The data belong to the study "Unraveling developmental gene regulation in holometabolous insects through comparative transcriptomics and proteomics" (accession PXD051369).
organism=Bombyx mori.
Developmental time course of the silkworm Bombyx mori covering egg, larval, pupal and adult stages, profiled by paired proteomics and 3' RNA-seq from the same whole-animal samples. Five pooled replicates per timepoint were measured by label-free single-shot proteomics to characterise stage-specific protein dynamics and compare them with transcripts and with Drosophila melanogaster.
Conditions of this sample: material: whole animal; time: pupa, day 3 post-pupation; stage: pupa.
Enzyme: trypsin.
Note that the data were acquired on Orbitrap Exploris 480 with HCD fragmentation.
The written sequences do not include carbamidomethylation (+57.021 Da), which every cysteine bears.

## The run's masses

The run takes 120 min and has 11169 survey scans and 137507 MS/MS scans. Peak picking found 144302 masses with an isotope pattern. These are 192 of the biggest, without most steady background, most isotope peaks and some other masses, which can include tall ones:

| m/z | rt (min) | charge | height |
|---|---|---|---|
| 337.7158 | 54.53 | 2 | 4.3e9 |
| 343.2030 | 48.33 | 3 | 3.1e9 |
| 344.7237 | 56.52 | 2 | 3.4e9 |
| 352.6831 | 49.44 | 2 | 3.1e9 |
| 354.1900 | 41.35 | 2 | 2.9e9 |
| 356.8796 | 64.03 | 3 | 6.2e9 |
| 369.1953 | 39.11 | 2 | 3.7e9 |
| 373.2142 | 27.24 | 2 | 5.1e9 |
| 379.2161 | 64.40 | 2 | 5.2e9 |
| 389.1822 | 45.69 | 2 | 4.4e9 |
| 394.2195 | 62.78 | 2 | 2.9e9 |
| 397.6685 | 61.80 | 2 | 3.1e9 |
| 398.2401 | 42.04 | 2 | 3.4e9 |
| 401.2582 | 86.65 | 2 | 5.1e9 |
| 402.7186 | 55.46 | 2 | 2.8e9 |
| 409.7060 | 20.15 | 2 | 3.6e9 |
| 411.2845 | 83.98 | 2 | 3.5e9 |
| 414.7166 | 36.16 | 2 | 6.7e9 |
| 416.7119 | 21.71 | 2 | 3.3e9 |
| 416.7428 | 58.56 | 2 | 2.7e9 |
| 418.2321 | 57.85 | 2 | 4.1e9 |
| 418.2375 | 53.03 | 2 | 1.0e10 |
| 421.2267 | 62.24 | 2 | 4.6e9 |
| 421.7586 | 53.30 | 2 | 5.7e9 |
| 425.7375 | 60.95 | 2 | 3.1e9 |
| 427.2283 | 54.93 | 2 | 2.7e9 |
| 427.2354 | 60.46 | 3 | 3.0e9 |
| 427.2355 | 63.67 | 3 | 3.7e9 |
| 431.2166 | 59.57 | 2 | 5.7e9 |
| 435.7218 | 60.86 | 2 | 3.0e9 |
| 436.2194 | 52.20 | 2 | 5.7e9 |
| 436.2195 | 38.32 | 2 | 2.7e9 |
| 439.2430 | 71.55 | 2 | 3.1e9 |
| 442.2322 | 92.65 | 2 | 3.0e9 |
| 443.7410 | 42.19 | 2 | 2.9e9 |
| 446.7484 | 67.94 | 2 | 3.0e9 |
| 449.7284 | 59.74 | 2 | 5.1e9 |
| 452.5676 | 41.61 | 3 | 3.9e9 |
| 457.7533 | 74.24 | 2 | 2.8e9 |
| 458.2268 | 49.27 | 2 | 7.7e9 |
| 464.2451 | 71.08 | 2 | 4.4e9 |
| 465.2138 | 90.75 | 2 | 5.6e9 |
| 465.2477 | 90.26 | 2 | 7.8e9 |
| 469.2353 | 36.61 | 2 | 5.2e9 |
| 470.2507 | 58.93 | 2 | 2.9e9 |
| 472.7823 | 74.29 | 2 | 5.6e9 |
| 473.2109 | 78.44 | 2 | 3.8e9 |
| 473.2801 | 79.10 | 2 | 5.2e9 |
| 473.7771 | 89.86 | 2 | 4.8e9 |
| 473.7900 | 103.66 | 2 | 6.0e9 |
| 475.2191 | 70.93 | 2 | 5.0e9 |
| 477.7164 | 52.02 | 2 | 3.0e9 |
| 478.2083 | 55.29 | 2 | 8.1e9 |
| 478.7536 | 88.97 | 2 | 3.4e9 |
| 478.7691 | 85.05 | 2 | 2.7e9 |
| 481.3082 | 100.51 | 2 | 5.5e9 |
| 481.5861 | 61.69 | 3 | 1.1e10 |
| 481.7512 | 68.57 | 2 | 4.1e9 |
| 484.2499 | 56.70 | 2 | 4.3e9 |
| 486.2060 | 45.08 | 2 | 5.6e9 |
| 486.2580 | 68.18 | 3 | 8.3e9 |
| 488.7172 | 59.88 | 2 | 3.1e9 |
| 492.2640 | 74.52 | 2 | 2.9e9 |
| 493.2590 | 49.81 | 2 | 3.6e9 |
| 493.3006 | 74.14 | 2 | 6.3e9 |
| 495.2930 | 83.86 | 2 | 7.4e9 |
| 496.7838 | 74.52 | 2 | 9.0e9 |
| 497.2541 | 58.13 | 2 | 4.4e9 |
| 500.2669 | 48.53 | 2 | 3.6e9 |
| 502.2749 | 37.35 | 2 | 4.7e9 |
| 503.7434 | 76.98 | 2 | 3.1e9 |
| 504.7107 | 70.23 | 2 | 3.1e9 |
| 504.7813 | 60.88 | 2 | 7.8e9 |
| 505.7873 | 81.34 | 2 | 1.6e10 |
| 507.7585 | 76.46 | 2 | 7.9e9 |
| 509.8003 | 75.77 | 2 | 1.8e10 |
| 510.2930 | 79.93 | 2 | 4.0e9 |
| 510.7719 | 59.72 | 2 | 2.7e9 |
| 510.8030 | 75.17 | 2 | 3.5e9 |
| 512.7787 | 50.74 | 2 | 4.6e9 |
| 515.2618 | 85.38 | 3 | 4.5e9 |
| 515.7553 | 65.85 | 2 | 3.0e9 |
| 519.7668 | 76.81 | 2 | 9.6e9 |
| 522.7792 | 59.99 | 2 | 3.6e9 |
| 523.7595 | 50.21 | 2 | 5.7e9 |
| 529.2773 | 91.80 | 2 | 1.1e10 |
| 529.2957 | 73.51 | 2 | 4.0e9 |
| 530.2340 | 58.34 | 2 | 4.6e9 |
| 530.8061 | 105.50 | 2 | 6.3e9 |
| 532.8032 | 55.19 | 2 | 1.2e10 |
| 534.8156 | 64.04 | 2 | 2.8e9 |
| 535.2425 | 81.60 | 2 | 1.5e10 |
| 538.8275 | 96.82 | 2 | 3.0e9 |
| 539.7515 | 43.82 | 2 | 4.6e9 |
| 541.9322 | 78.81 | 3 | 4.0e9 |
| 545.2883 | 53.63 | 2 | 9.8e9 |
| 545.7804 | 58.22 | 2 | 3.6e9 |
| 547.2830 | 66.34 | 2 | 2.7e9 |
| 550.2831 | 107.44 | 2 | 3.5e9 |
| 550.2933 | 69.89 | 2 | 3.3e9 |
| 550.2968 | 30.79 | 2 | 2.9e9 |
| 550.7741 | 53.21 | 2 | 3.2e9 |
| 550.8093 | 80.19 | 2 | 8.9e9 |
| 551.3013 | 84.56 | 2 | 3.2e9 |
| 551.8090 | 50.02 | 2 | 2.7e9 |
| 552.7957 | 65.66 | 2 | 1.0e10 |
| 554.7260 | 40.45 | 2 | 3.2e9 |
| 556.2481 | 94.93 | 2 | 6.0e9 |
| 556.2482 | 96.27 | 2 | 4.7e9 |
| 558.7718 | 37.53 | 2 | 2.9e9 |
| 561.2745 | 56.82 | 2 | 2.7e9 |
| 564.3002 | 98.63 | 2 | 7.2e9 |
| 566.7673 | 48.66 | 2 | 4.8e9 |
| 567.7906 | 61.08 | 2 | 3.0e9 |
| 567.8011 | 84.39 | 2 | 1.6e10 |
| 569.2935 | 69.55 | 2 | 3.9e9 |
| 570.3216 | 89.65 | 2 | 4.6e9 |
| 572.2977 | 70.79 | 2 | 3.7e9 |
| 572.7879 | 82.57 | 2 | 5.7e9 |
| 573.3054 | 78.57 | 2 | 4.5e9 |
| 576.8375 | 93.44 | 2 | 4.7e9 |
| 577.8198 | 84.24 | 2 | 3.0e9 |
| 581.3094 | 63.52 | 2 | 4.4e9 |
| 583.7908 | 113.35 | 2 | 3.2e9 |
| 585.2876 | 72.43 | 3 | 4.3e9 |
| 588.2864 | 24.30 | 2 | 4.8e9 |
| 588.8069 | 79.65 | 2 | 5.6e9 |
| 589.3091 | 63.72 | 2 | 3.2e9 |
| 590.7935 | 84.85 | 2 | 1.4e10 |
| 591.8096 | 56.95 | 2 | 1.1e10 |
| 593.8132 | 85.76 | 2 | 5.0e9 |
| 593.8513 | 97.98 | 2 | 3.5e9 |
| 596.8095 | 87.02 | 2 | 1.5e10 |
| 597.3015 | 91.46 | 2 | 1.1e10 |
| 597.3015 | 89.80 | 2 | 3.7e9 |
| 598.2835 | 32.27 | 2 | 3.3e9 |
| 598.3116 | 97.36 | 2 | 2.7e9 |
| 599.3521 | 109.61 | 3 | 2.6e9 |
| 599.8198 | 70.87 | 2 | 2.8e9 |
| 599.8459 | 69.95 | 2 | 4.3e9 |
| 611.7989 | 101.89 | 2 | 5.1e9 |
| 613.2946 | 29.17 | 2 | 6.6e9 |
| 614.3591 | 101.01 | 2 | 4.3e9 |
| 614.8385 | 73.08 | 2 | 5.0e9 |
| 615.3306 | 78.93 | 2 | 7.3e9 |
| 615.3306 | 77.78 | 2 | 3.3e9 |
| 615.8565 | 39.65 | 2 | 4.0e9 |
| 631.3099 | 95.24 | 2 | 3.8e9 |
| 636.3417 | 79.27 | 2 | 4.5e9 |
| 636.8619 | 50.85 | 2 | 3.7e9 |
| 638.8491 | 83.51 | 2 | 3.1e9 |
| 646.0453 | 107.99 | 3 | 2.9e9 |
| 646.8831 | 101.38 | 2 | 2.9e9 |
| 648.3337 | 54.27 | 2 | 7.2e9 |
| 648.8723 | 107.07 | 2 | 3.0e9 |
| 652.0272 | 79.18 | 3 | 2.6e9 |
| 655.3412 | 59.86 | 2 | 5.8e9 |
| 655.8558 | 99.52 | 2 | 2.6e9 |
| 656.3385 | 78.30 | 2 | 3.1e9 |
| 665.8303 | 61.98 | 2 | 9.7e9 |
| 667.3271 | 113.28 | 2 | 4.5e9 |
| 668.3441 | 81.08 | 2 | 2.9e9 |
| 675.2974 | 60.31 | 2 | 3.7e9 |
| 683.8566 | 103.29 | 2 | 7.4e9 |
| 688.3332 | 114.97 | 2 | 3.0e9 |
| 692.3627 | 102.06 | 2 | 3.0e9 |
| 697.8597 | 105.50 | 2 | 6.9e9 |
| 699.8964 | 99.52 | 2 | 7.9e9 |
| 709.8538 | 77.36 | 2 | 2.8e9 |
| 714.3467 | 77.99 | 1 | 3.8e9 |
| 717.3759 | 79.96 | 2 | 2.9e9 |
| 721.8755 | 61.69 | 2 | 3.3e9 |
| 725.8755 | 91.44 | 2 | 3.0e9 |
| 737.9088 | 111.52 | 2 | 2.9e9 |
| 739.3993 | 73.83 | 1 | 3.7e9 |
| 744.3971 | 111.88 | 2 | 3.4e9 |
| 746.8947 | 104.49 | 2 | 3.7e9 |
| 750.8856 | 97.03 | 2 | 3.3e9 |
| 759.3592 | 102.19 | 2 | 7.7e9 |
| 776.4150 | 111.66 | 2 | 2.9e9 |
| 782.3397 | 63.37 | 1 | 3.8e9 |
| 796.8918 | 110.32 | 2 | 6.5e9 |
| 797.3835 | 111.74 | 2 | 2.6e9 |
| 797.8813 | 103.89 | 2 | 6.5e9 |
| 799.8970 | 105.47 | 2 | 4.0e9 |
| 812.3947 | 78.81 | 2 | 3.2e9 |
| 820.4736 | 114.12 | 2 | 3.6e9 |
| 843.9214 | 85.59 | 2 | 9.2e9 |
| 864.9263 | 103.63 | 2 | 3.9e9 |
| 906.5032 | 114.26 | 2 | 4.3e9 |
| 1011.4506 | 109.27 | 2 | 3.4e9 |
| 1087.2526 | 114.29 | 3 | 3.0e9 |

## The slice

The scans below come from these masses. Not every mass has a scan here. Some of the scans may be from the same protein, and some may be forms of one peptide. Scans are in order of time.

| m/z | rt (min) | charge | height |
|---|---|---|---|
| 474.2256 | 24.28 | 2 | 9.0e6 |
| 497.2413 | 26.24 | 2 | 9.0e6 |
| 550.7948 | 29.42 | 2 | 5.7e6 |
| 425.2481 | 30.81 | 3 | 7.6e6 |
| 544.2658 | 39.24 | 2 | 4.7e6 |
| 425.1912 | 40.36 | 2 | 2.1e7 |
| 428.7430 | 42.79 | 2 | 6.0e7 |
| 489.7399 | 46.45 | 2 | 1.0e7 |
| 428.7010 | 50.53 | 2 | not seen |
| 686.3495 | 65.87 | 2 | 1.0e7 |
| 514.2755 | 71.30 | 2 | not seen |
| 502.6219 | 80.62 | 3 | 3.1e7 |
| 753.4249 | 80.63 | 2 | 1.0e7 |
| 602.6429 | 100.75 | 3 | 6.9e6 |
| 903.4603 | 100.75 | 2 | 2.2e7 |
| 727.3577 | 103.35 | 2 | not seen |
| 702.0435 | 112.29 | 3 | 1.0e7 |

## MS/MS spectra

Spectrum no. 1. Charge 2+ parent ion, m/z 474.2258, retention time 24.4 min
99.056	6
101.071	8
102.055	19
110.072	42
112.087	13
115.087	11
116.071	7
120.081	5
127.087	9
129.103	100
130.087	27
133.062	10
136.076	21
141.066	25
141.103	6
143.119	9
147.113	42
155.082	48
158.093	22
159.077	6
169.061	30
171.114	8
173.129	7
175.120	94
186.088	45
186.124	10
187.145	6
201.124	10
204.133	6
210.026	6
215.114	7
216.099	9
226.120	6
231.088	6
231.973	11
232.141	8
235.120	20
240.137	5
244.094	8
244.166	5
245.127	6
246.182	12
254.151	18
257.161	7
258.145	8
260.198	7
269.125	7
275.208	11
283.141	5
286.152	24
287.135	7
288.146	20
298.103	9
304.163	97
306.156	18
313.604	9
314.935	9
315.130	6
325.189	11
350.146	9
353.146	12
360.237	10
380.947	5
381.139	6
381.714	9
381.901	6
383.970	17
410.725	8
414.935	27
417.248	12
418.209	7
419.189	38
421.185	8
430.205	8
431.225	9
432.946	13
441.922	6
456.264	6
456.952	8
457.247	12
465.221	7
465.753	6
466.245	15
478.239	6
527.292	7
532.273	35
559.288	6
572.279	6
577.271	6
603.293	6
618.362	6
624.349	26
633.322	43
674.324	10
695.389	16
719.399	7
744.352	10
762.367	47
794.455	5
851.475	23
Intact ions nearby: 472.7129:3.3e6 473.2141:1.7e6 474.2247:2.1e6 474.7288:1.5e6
What each peak is: 175.120: y1+ +R, 304.163: y2+ +E, 419.189: y3+ +D, 532.273: y4+ +I, 633.322: y5+ +T, 762.367: y6+ +E, 186.088: b2+ +AN, 315.130: b3+ +E, 286.152: y2-H2O+, 744.352: y6-H2O+, 169.061: b2-NH3+, 298.103: b3-NH3+, 158.093: a2+, 287.135: a3+, 465.221: prec-H2O++, 102.055: imm. E, 112.087: imm. R-NH3
Peptide candidates:
1. ANETIDER, probability 0.99

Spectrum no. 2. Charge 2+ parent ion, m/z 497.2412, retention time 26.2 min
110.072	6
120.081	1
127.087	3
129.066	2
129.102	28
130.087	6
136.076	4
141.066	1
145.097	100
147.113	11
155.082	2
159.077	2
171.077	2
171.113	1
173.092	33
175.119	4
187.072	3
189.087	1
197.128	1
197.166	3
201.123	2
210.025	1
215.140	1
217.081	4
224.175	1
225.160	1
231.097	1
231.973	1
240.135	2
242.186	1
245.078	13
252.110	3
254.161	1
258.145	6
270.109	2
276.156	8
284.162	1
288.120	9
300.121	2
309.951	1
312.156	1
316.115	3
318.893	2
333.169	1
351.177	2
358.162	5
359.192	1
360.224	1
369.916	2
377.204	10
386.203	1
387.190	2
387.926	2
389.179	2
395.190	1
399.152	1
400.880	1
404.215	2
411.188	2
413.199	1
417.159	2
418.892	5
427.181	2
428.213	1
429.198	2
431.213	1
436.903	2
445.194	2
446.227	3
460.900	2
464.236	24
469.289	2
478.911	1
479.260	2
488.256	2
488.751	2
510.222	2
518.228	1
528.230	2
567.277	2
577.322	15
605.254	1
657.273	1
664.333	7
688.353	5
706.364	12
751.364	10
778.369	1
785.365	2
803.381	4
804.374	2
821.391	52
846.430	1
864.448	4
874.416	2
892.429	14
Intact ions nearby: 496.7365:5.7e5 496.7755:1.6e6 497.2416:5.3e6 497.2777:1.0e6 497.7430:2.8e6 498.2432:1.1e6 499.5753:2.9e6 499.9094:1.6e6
What each peak is: 147.113: y1+ +K, 276.156: y2+ +E, 377.204: y3+ +T, 464.236: y4+ +S, 577.322: y5+ +I, 706.364: y6+ +E, 821.391: y7+ +D, 892.429: y8+ +A, 173.092: b2+ +TA, 288.120: b3+ +D, 417.159: b4+ +E, 129.102: y1-H2O+, 130.087: y1-NH3+, 258.145: y2-H2O+, 359.192: y3-H2O+, 446.227: y4-H2O+, 688.353: y6-H2O+, 803.381: y7-H2O+, 874.416: y8-H2O+, 155.082: b2-H2O+, 270.109: b3-H2O+, 399.152: b4-H2O+, 145.097: a2+, 159.077: int AD-CO, 171.077: int ST-H2O, 187.072: int AD, 189.087: int ST, 201.123: int IS, 217.081: int DE-CO, 231.097: int TE, 245.078: int DE, 316.115: int ADE, 358.162: int DEI, 429.198: int ADEI, 431.213: int EIST, 445.194: int DEIS
Peptide candidates:
1. TADEISTEK, probability 0.99
Probably co-isolated: KLSPYQEK, charge 2, m/z 496.77; its peaks: 242.186: b2+, 404.215: y3+, 567.277: y4+, 664.333: y5+, 751.364: y6+, 864.448: y7+

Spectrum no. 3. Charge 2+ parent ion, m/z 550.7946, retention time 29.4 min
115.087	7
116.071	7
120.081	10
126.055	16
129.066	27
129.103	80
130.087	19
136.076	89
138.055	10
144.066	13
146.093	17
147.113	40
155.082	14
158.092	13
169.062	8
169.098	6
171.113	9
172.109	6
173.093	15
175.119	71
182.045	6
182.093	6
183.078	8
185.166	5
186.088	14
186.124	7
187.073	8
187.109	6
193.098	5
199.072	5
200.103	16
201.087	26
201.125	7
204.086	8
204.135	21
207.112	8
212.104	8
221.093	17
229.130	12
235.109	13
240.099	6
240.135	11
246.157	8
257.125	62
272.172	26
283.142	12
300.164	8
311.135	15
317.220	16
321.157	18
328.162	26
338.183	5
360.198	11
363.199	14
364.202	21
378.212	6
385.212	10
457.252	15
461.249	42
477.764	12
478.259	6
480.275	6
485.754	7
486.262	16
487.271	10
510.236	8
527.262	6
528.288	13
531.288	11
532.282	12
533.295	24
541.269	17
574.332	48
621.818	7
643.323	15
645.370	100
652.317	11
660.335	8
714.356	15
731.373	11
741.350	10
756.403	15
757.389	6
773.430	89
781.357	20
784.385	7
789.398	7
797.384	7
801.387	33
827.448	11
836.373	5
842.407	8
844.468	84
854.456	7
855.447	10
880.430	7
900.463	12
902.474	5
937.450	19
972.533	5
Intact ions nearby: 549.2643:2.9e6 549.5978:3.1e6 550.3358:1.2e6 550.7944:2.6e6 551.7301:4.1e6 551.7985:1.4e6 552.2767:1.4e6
What each peak is: 175.119: y1+ +R, 246.157: y2+ +A, 360.198: y3+ +N, 461.249: y4+ +T, 574.332: y5+ +I, 645.370: y6+ +A, 773.430: y7+ +Q, 844.468: y8+ +A, 972.533: y9+ +Q, 129.066: b2+ +AG, 257.125: b3+ +Q, 328.162: b4+ +A, 527.262: b6+ +QA, 158.092: y1-NH3+, 756.403: y7-NH3+, 378.212: y7-H2O++, 827.448: y8-NH3+, 477.764: y9-H2O++, 240.099: b3-NH3+, 311.135: b4-NH3+, 510.236: b6-NH3+, 229.130: a3+
Peptide candidates:
1. AGQAQAITNAR, probability 0.99
Probably co-isolated: AEVSADAGPGAR, charge 2, m/z 550.77; its peaks: 201.087: b2+, 457.252: y5+, 528.288: y6+, 714.356: y8+, 801.387: y9+, 900.463: y10+

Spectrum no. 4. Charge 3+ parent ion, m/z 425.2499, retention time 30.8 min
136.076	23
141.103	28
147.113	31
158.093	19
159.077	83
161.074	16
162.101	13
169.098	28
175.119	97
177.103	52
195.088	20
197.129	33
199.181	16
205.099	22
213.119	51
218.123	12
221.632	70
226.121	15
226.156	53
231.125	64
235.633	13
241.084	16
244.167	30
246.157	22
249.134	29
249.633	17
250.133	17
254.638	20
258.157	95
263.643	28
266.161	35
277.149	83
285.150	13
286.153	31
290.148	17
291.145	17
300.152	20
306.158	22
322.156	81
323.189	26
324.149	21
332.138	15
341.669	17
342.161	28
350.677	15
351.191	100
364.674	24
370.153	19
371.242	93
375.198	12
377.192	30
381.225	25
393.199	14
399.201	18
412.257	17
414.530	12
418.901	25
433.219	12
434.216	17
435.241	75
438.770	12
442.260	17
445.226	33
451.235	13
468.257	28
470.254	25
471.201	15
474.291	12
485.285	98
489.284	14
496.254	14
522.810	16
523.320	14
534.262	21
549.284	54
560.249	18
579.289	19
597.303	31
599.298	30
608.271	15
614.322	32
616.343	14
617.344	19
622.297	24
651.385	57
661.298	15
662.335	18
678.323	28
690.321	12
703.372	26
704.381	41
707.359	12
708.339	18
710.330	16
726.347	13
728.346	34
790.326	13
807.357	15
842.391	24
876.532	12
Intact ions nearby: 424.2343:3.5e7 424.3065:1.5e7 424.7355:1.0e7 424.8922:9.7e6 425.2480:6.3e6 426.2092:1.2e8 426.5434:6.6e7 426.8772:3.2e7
What each peak is: -
Peptide candidates: not identified

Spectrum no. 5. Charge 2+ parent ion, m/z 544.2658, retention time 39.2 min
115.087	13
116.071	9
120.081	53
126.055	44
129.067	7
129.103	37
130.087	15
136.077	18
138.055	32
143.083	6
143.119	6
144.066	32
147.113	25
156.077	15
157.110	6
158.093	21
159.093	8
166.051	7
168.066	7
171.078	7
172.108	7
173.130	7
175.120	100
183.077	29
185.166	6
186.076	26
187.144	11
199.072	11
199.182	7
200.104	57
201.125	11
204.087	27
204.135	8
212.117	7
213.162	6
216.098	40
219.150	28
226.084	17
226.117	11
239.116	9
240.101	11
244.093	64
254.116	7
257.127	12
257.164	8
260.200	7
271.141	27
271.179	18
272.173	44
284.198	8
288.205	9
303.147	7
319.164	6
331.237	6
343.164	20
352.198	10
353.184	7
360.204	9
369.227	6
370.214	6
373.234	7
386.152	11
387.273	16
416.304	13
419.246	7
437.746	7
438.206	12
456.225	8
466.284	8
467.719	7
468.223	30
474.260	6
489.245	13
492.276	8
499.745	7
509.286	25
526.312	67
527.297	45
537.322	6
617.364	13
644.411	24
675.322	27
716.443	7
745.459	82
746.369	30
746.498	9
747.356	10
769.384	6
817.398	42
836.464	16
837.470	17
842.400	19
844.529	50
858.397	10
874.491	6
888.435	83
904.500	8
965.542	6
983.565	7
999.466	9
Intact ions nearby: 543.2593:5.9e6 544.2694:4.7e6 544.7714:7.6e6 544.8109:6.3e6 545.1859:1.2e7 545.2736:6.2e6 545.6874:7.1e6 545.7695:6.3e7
What each peak is: 175.120: y1+ +R, 360.204: y3+ +NA, 489.245: y4+ +E, 675.322: y5+ +W, 817.398: y7+ +AA, 888.435: y8+ +A, 200.104: b2+ +AQ, 271.141: b3+ +A, 157.110: y1-H2O+, 158.093: y1-NH3+, 999.466: y9-NH3+, 499.745: y9-H2O++, 183.077: b2-NH3+, 254.116: b3-NH3+, 172.108: a2+, 159.093: imm. W
Peptide candidates:
1. AQAAAWENAR, probability 0.90

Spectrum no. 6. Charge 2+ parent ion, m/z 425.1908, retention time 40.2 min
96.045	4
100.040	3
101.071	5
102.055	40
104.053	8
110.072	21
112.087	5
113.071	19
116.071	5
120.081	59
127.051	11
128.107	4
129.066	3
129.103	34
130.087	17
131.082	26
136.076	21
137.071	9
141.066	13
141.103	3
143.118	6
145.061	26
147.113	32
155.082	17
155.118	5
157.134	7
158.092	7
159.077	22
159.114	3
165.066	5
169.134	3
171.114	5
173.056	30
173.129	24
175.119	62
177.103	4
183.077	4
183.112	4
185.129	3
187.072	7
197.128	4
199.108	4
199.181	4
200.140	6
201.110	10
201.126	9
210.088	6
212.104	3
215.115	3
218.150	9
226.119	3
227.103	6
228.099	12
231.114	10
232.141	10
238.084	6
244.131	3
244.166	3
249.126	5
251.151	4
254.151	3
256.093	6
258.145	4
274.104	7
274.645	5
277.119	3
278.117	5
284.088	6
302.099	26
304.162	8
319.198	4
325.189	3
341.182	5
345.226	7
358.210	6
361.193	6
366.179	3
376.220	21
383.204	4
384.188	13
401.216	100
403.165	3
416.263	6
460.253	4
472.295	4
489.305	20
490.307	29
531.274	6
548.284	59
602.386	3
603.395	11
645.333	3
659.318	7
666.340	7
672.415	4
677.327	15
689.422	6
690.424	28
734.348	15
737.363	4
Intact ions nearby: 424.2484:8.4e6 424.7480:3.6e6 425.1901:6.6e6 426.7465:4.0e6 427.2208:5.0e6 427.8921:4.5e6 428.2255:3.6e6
What each peak is: 175.119: y1+ +R, 304.162: y2+ +E, 401.216: y3+ +P, 548.284: y4+ +F, 274.645: y4++, 187.072: b2+ +EG, 302.099: b3+ +D, 158.092: y1-NH3+, 383.204: y3-H2O+, 384.188: y3-NH3+, 284.088: b3-H2O+, 102.055: a1+, 159.077: a2+, 274.104: a3+, 112.087: imm. R-NH3, 120.081: imm. F
Peptide candidates:
1. EGDFPER, probability 0.65
Probably co-isolated: GTSLIGTAK, charge 2, m/z 424.25; its peaks: 147.113: y1+, 218.150: y2+, 319.198: y3+, 376.220: y4+, 489.305: y5+, 602.386: y6+, 689.422: y7+

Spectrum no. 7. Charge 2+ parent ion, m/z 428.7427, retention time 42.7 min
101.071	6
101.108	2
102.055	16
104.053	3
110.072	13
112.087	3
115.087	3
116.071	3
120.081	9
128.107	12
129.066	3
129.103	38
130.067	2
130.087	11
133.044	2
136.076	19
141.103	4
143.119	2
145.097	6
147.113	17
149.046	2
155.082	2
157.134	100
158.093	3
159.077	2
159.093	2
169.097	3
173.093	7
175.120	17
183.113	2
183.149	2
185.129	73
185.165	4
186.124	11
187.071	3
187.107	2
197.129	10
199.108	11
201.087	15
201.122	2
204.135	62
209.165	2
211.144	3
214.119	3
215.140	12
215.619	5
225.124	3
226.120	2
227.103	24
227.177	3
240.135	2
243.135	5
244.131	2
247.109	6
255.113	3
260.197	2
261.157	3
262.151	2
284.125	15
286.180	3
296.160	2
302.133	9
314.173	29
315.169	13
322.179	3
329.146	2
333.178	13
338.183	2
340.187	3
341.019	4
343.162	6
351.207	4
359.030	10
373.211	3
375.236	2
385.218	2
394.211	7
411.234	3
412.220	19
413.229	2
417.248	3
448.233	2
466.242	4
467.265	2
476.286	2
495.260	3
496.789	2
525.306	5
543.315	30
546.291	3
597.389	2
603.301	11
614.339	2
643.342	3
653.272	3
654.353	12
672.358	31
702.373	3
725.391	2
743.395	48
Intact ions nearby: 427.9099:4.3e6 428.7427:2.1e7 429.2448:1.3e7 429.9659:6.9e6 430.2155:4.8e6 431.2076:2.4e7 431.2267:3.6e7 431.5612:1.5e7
What each peak is: 147.113: y1+ +K, 204.135: y2+ +G, 333.178: y3+ +E, 215.619: y4++ +P, 543.315: y5+ +I, 672.358: y6+ +E, 743.395: y7+ +A, 185.129: b2+ +LA, 314.173: b3+ +E, 129.103: y1-H2O+, 130.087: y1-NH3+, 186.124: y2-H2O+, 187.107: y2-NH3+, 315.169: y3-H2O+, 412.220: y4-H2O+, 525.306: y5-H2O+, 654.353: y6-H2O+, 725.391: y7-H2O+, 296.160: b3-H2O+, 157.134: a2+, 286.180: a3+, 159.077: int EG-CO, 173.093: int AE-CO, 183.149: int IP-CO, 187.071: int EG, 199.108: int PE-CO, 201.087: int AE, 211.144: int IP, 215.140: int EI-CO, 225.124: int EI-H2O, 227.103: int PE, 243.135: int EI, 284.125: int PEG, 322.179: int EIP-H2O, 340.187: int EIP, 101.108: imm. K, 102.055: imm. E
Peptide candidates:
1. LAEIPEGK, probability 0.99

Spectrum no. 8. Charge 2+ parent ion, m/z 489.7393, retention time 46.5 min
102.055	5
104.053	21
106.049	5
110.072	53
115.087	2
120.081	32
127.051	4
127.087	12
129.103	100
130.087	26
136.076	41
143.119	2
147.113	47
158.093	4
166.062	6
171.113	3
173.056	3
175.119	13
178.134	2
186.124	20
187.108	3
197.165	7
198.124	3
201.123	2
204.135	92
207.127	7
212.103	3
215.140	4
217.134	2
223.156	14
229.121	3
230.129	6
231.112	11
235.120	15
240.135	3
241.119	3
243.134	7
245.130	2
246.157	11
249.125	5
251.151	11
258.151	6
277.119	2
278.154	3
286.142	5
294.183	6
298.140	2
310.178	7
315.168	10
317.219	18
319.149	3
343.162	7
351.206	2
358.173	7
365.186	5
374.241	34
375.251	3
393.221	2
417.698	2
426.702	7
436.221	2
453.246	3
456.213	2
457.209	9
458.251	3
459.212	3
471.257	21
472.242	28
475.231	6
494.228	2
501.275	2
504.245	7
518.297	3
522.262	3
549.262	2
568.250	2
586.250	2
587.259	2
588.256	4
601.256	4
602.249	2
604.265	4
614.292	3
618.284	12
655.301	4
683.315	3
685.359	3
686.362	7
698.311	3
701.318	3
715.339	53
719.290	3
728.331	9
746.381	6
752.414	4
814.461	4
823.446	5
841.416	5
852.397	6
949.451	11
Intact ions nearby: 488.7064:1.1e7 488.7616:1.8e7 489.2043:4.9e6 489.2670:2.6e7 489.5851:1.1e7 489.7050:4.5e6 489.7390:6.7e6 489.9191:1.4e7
What each peak is: 147.113: y1+ +K, 278.154: y2+ +M, 365.186: y3+ +S, 494.228: y4+ +E, 728.331: y6+ +SF, 841.416: y7+ +L, 251.151: b2+ +HL, 614.292: b5+ +SFE, 129.103: y1-H2O+, 130.087: y1-NH3+, 683.315: b6-H2O+, 223.156: a2+, 102.055: imm. E, 104.053: imm. M, 110.072: imm. H, 120.081: imm. F
Peptide candidates:
1. HLSFESMK, probability 0.99
Probably co-isolated: KIEFPHPNEEAR, charge 3, m/z 489.59; its peaks: 175.119: y1+, 246.157: y2+, 504.245: y4+, 518.297: b4+, 618.284: y5+, 715.339: y6+, 752.414: b6+, 852.397: y7+, 949.451: y8+

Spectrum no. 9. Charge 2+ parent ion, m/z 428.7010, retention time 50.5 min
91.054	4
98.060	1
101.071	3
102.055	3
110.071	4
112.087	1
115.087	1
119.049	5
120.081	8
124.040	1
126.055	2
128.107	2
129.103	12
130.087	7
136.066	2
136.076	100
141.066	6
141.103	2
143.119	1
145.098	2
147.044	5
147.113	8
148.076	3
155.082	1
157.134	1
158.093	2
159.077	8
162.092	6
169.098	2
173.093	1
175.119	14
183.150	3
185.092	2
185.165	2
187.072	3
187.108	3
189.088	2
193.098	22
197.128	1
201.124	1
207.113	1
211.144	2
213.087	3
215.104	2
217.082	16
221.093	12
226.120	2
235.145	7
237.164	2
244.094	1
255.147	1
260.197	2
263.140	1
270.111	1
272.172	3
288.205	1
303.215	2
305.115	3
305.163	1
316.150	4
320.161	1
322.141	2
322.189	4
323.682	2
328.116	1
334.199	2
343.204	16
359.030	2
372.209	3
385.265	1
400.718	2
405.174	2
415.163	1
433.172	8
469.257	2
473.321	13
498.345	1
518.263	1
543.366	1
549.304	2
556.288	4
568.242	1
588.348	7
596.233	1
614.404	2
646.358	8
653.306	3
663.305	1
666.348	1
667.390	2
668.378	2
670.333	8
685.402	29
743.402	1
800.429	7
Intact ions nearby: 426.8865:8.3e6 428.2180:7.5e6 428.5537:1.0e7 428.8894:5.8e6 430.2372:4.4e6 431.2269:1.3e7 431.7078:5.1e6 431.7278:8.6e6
What each peak is: 175.119: y1+ +R, 322.189: y2+ +F, 469.257: y3+ +F, 556.288: y4+ +S, 670.333: y5+ +N, 187.072: b2+ +GE, 158.093: y1-NH3+, 305.163: y2-NH3+, 653.306: y5-NH3+, 159.077: a2+, 102.055: imm. E, 112.087: imm. R-NH3, 120.081: imm. F
Peptide candidates:
1. GENSFFR, probability 0.90

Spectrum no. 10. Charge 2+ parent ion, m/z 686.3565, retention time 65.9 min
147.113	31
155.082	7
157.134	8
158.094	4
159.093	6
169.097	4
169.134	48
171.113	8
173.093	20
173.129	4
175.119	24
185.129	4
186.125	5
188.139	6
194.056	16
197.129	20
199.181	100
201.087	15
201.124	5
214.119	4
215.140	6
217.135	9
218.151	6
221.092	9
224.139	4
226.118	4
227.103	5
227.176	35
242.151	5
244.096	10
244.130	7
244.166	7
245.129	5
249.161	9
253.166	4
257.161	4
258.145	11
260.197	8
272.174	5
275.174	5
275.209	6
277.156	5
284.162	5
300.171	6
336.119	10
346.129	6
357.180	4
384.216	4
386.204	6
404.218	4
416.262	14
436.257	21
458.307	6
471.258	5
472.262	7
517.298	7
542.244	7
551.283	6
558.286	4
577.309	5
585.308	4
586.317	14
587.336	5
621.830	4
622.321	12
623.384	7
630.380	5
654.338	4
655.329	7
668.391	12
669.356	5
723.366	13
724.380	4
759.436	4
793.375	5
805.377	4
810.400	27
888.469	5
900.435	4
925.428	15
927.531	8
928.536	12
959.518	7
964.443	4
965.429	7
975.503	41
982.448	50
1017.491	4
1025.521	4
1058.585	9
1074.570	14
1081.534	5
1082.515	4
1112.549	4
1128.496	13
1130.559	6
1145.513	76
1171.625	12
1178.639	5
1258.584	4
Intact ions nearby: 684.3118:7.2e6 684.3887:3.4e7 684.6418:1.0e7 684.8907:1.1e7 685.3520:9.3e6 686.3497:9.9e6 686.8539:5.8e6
What each peak is: 147.113: y1+ +K, 275.174: y2+ +Q, 404.218: y3+ +E, 517.298: y4+ +L, 630.380: y5+ +I, 759.436: y6+ +E, 888.469: y7+ +E, 975.503: y8+ +S, 1074.570: y9+ +V, 1171.625: y10+ +P, 586.317: y10++, 201.087: b2+ +AE, 257.161: y2-H2O+, 258.145: y2-NH3+, 386.204: y3-H2O+, 577.309: y10-H2O++, 173.093: a2+
Peptide candidates:
1. AEPVSEEILEQK, probability 0.99

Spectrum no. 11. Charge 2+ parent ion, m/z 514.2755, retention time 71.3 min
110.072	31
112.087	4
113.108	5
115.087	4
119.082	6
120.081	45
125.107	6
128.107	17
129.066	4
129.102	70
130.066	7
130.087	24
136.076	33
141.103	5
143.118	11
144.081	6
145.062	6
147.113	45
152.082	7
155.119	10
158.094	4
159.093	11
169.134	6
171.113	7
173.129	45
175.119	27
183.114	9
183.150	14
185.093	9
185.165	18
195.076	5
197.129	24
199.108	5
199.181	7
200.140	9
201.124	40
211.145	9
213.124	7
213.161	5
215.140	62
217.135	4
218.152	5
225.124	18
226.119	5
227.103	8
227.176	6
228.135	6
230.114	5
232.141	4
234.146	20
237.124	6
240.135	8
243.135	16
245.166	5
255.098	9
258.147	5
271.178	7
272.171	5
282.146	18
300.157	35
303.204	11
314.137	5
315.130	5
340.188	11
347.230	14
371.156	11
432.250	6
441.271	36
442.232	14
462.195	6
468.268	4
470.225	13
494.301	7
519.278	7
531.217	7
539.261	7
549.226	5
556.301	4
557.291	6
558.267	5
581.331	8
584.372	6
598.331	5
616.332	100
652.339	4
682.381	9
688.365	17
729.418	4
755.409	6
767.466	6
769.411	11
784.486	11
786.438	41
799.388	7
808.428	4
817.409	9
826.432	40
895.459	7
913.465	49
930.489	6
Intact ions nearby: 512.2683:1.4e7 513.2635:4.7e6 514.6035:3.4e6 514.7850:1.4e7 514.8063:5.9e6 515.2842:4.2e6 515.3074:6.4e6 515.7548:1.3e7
What each peak is: -
Peptide candidates: unidentified

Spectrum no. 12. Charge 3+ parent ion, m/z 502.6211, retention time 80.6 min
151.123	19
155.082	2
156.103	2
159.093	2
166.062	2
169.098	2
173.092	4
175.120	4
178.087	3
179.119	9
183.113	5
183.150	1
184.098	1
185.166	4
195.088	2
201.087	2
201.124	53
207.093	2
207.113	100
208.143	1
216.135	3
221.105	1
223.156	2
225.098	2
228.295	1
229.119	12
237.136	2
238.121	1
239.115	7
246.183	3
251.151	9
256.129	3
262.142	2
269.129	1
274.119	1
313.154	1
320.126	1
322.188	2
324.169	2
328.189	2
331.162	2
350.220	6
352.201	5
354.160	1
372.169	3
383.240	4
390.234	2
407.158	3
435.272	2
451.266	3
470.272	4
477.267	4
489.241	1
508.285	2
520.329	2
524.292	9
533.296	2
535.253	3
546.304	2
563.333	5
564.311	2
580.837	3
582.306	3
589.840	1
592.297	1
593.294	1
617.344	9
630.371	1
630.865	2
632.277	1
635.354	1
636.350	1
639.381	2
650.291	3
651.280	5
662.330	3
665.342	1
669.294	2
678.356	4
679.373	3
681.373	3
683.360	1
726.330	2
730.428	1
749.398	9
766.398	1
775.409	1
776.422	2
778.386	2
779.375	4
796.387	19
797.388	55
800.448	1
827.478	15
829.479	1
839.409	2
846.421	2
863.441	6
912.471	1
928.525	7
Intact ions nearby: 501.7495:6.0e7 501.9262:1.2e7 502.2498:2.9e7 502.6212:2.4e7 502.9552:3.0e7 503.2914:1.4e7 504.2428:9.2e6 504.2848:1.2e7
What each peak is: 246.183: y2+ +VK, 383.240: y3+ +H, 470.272: y4+ +S, 617.344: y5+ +F, 730.428: y6+ +I, 827.478: y7+ +P, 928.525: y8+ +T, 533.296: y9++ +H, 589.840: y10++ +L, 639.381: y11++ +V, 229.119: b2+ +DL, 328.189: b3+ +V, 679.373: b6+ +LHT, 776.422: b7+ +P, 524.292: y9-H2O++, 580.837: y10-H2O++, 630.371: y11-H2O++, 630.865: y11-NH3++, 201.124: a2+, 324.169: int SHV, 350.220: int VLH, 352.201: int LHT, 354.160: int FSH-H2O, 372.169: int FSH, 451.266: int VLHT, 582.306: int PIFSH, 681.373: int PIFSHV
Peptide candidates:
1. DLVLHTPIFSHVK, probability 0.99

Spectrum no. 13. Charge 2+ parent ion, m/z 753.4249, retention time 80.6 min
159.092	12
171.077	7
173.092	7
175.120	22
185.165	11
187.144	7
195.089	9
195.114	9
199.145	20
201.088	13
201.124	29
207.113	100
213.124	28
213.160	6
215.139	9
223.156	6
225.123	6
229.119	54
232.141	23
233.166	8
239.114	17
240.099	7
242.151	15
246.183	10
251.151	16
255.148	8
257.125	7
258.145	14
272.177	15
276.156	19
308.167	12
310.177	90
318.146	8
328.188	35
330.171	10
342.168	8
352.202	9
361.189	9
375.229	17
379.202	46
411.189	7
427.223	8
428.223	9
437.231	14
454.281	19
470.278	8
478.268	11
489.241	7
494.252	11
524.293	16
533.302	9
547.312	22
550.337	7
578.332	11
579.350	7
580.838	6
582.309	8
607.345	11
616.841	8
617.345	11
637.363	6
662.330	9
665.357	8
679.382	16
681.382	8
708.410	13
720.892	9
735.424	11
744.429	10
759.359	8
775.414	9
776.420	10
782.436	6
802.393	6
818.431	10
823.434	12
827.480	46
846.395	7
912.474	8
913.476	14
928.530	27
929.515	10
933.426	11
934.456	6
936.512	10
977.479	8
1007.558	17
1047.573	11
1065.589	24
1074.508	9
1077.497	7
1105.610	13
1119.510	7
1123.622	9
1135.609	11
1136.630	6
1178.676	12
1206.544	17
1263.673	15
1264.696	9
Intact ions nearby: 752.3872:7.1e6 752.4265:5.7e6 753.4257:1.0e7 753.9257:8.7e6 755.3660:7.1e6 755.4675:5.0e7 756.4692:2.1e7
The same neutral mass as scan 12, in a different charge state and at about the same time. Shared peaks include scan 12's b3+, b6+, y2+, y4+, y5+, y7+, y8+ and y9++.
What each peak is: 246.183: y2+ +VK, 470.278: y4+ +SH, 617.345: y5+ +F, 827.480: y7+ +PI, 928.530: y8+ +T, 1065.589: y9+ +H, 533.302: y9++, 1178.676: y10+ +L, 229.119: b2+ +DL, 328.188: b3+ +V, 578.332: b5+ +LH, 679.382: b6+ +T, 1123.622: b10+, 1047.573: y9-H2O+, 524.293: y9-H2O++, 580.838: y10-H2O++, 310.177: b3-H2O+, 1105.610: b10-H2O+, 201.124: a2+, 550.337: a5+, 744.429: prec-H2O++, 352.202: int LHT, 582.309: int PIFSH
Peptide candidates:
1. DLVLHTPIFSHVK, probability 0.99

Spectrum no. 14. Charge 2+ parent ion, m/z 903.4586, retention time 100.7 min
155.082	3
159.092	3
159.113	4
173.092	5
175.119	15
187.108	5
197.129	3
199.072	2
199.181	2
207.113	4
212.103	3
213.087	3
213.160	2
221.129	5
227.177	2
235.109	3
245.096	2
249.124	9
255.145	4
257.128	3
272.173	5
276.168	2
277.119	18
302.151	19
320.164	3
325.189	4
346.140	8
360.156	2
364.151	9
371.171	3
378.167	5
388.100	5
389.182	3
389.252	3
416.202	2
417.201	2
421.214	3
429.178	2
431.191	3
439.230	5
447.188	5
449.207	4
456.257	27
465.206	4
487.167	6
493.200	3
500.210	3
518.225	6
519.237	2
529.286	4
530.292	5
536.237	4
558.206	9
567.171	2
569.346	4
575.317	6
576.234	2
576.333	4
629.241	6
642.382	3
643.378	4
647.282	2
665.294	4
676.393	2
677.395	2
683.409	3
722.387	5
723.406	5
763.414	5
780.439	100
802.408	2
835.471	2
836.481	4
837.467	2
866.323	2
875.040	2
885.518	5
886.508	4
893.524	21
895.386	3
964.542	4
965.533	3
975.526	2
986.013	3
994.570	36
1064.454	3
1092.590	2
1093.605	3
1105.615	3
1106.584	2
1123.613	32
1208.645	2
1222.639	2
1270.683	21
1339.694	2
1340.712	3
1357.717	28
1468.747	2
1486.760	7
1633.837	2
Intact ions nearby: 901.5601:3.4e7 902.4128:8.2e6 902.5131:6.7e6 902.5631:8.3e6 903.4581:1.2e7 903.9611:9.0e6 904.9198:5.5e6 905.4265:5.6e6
What each peak is: 175.119: y1+ +R, 272.173: y2+ +P, 456.257: y4+ +PS, 569.346: y5+ +L, 780.439: y7+ +PN, 893.524: y8+ +L, 994.570: y9+ +T, 1123.613: y10+ +E, 1270.683: y11+ +F, 1357.717: y12+ +S, 1486.760: y13+ +E, 1633.837: y14+ +F, 173.092: b2+ +AT, 320.164: b3+ +F, 449.207: b4+ +E, 536.237: b5+ +S, 255.145: y2-NH3+, 439.230: y4-NH3+, 763.414: y7-NH3+, 1105.615: y10-H2O+, 1106.584: y10-NH3+, 1339.694: y12-H2O+, 1468.747: y13-H2O+, 155.082: b2-H2O+, 302.151: b3-H2O+, 431.191: b4-H2O+, 518.225: b5-H2O+, 665.294: b6-H2O+, 895.386: b8-H2O+, 207.113: int SF-CO, 212.103: int PN, 221.129: int TF-CO, 235.109: int SF, 249.124: int TF, 277.119: int FE, 325.189: int LPN, 346.140: int FES-H2O, 360.156: int TFE-H2O, 364.151: int FES, 378.167: int TFE
Peptide candidates:
1. ATFESFETLPNLPSPR, probability 0.99

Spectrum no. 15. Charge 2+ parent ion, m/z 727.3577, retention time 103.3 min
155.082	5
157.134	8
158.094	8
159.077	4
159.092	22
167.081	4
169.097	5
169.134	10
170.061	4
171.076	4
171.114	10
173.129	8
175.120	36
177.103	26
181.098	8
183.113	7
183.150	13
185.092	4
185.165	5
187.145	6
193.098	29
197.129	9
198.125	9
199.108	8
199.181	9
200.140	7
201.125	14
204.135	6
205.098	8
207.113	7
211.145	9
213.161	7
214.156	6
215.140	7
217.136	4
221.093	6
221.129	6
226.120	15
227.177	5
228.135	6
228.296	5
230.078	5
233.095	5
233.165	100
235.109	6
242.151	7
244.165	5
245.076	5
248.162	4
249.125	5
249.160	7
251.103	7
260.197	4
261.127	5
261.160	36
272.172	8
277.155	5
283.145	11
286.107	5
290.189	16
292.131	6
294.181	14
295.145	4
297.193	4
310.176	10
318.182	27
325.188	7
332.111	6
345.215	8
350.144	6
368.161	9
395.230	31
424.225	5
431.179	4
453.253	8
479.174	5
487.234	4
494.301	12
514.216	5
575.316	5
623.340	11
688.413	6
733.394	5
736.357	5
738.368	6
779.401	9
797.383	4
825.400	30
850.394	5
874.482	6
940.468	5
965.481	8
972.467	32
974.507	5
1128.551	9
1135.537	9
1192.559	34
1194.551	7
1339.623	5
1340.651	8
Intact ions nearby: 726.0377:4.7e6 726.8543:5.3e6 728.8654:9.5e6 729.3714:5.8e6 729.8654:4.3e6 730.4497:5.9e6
What each peak is: 294.181: y2+ +FK, 395.230: y3+ +T, 494.301: y4+ +V, 623.340: y5+ +E, 738.368: y6+ +D, 825.400: y7+ +S, 972.467: y8+ +F, 1135.537: y9+ +Y, 1192.559: y10+ +G, 1339.623: y11+ +F, 261.160: b2+ +LF, 318.182: b3+ +G, 277.155: y2-NH3+, 233.165: a2+, 290.189: a3+, 332.111: int SDE, 368.161: int FGY, 431.179: int SDEV
Peptide candidates:
1. LFGYFSDEVTFK with an M+1 precursor, probability 0.99

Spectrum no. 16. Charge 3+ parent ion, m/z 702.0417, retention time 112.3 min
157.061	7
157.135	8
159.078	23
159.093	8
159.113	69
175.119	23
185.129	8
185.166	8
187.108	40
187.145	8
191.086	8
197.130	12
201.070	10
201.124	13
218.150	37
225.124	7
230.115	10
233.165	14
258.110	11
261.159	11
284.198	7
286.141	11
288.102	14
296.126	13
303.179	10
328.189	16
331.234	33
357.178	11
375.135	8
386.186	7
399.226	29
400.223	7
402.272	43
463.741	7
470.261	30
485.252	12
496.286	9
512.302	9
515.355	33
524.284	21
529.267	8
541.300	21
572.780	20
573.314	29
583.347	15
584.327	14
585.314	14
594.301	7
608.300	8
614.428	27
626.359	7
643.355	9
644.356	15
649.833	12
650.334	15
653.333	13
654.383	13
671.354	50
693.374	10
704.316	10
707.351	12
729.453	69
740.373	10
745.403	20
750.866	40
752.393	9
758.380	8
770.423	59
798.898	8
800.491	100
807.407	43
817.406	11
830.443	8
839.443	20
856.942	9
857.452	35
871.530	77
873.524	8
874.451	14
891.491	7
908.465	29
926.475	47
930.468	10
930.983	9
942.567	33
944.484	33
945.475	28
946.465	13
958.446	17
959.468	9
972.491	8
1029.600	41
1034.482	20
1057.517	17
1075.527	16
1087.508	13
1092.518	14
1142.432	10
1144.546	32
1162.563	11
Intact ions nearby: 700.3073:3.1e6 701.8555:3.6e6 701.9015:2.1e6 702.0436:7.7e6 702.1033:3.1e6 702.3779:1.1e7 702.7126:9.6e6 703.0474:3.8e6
What each peak is: 218.150: y2+ +AK, 331.234: y3+ +L, 402.272: y4+ +A, 515.355: y5+ +L, 614.428: y6+ +V, 729.453: y7+ +D, 800.491: y8+ +A, 871.530: y9+ +A, 942.567: y10+ +A, 1029.600: y11+ +S, 187.108: b2+ +SV, 524.284: b5+ +VTH, 671.354: b6+ +F, 770.423: b7+ +V, 857.452: b8+ +S, 944.484: b9+ +S, 1075.527: b10+ +M, 1162.563: b11+ +S, 201.124: y2-NH3+, 839.443: b8-H2O+, 926.475: b9-H2O+, 463.741: b9-H2O++, 1057.517: b10-H2O+, 529.267: b10-H2O++, 1144.546: b11-H2O+, 572.780: b11-H2O++, 608.300: b12-H2O++, 159.113: a2+, 496.286: a5+, 643.355: a6+, 157.135: int LA-CO, 159.078: int SA, 185.129: int LA, 230.115: int SAA, 258.110: int AAD, 284.198: int VLA, 286.141: int ADV, 328.189: int DVL, 357.178: int AADV, 386.186: int THF, 399.226: int ADVL, 485.252: int VTHF
Peptide candidates:
1. SVVTHFVSSMSAAADVLALAK, probability 0.99

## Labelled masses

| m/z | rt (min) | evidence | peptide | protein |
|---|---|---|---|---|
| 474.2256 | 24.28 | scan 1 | ANETIDER | Cytochrome b-c1 complex subunit Rieske, mitochondrial (Q1G0W2) |
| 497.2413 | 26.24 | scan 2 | TADEISTEK | Cytochrome b-c1 complex subunit Rieske, mitochondrial (Q1G0W2) |
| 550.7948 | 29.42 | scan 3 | AGQAQAITNAR | Cuticle protein (A0A8R2AQT6) |
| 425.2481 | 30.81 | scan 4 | not assigned | - |
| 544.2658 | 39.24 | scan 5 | AQAAAWENAR | Cuticle protein (A0A8R2AQT6) |
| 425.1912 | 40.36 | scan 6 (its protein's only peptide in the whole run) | EGDFPER (uncertain) | Myrosinase 1-like (A0A8R2R9E0), if the peptide is right (rests on one peptide) |
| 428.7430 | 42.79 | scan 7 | LAEIPEGK | Cytochrome b-c1 complex subunit Rieske, mitochondrial (Q1G0W2) |
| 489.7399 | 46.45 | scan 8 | HLSFESMK | Estrogen sulfotransferase (Q1HPJ5) |
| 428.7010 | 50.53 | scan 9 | GENSFFR | Estrogen sulfotransferase (Q1HPJ5) |
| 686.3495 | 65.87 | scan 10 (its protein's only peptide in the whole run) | AEPVSEEILEQK | Large ribosomal subunit protein uL16m (A0A8R2DP98) (rests on one peptide) |
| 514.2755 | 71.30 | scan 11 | not assigned | - |
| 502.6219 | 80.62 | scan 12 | DLVLHTPIFSHVK | Estrogen sulfotransferase (Q1HPJ5) |
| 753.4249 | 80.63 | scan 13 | DLVLHTPIFSHVK | Estrogen sulfotransferase (Q1HPJ5) |
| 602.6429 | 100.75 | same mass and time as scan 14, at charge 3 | ATFESFETLPNLPSPR | Estrogen sulfotransferase (Q1HPJ5) |
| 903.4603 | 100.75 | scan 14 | ATFESFETLPNLPSPR | Estrogen sulfotransferase (Q1HPJ5) |
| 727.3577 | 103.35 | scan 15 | LFGYFSDEVTFK with an M+1 precursor | Estrogen sulfotransferase (Q1HPJ5) |
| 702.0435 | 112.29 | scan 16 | SVVTHFVSSMSAAADVLALAK | Cytochrome b-c1 complex subunit Rieske, mitochondrial (Q1G0W2) |

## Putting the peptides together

- Scans 1, 2, 7 and 16: 4 peptides of Cytochrome b-c1 complex subunit Rieske, mitochondrial (100134921, Q1G0W2). These scans cover residues 100-107, 128-148, 153-160 and 177-185 of its 271 residues.
- Scans 3 and 5: 2 peptides of Cuticle protein (A0A8R2AQT6). These scans cover residues 121-131 and 144-153 of its 290 residues.
- Scans 8, 9, 12, 13, 14 and 15: 5 peptides of Estrogen sulfotransferase (733034, Q1HPJ5). These scans cover residues 126-141, 182-193, 202-214, 263-270 and 281-287 of its 326 residues.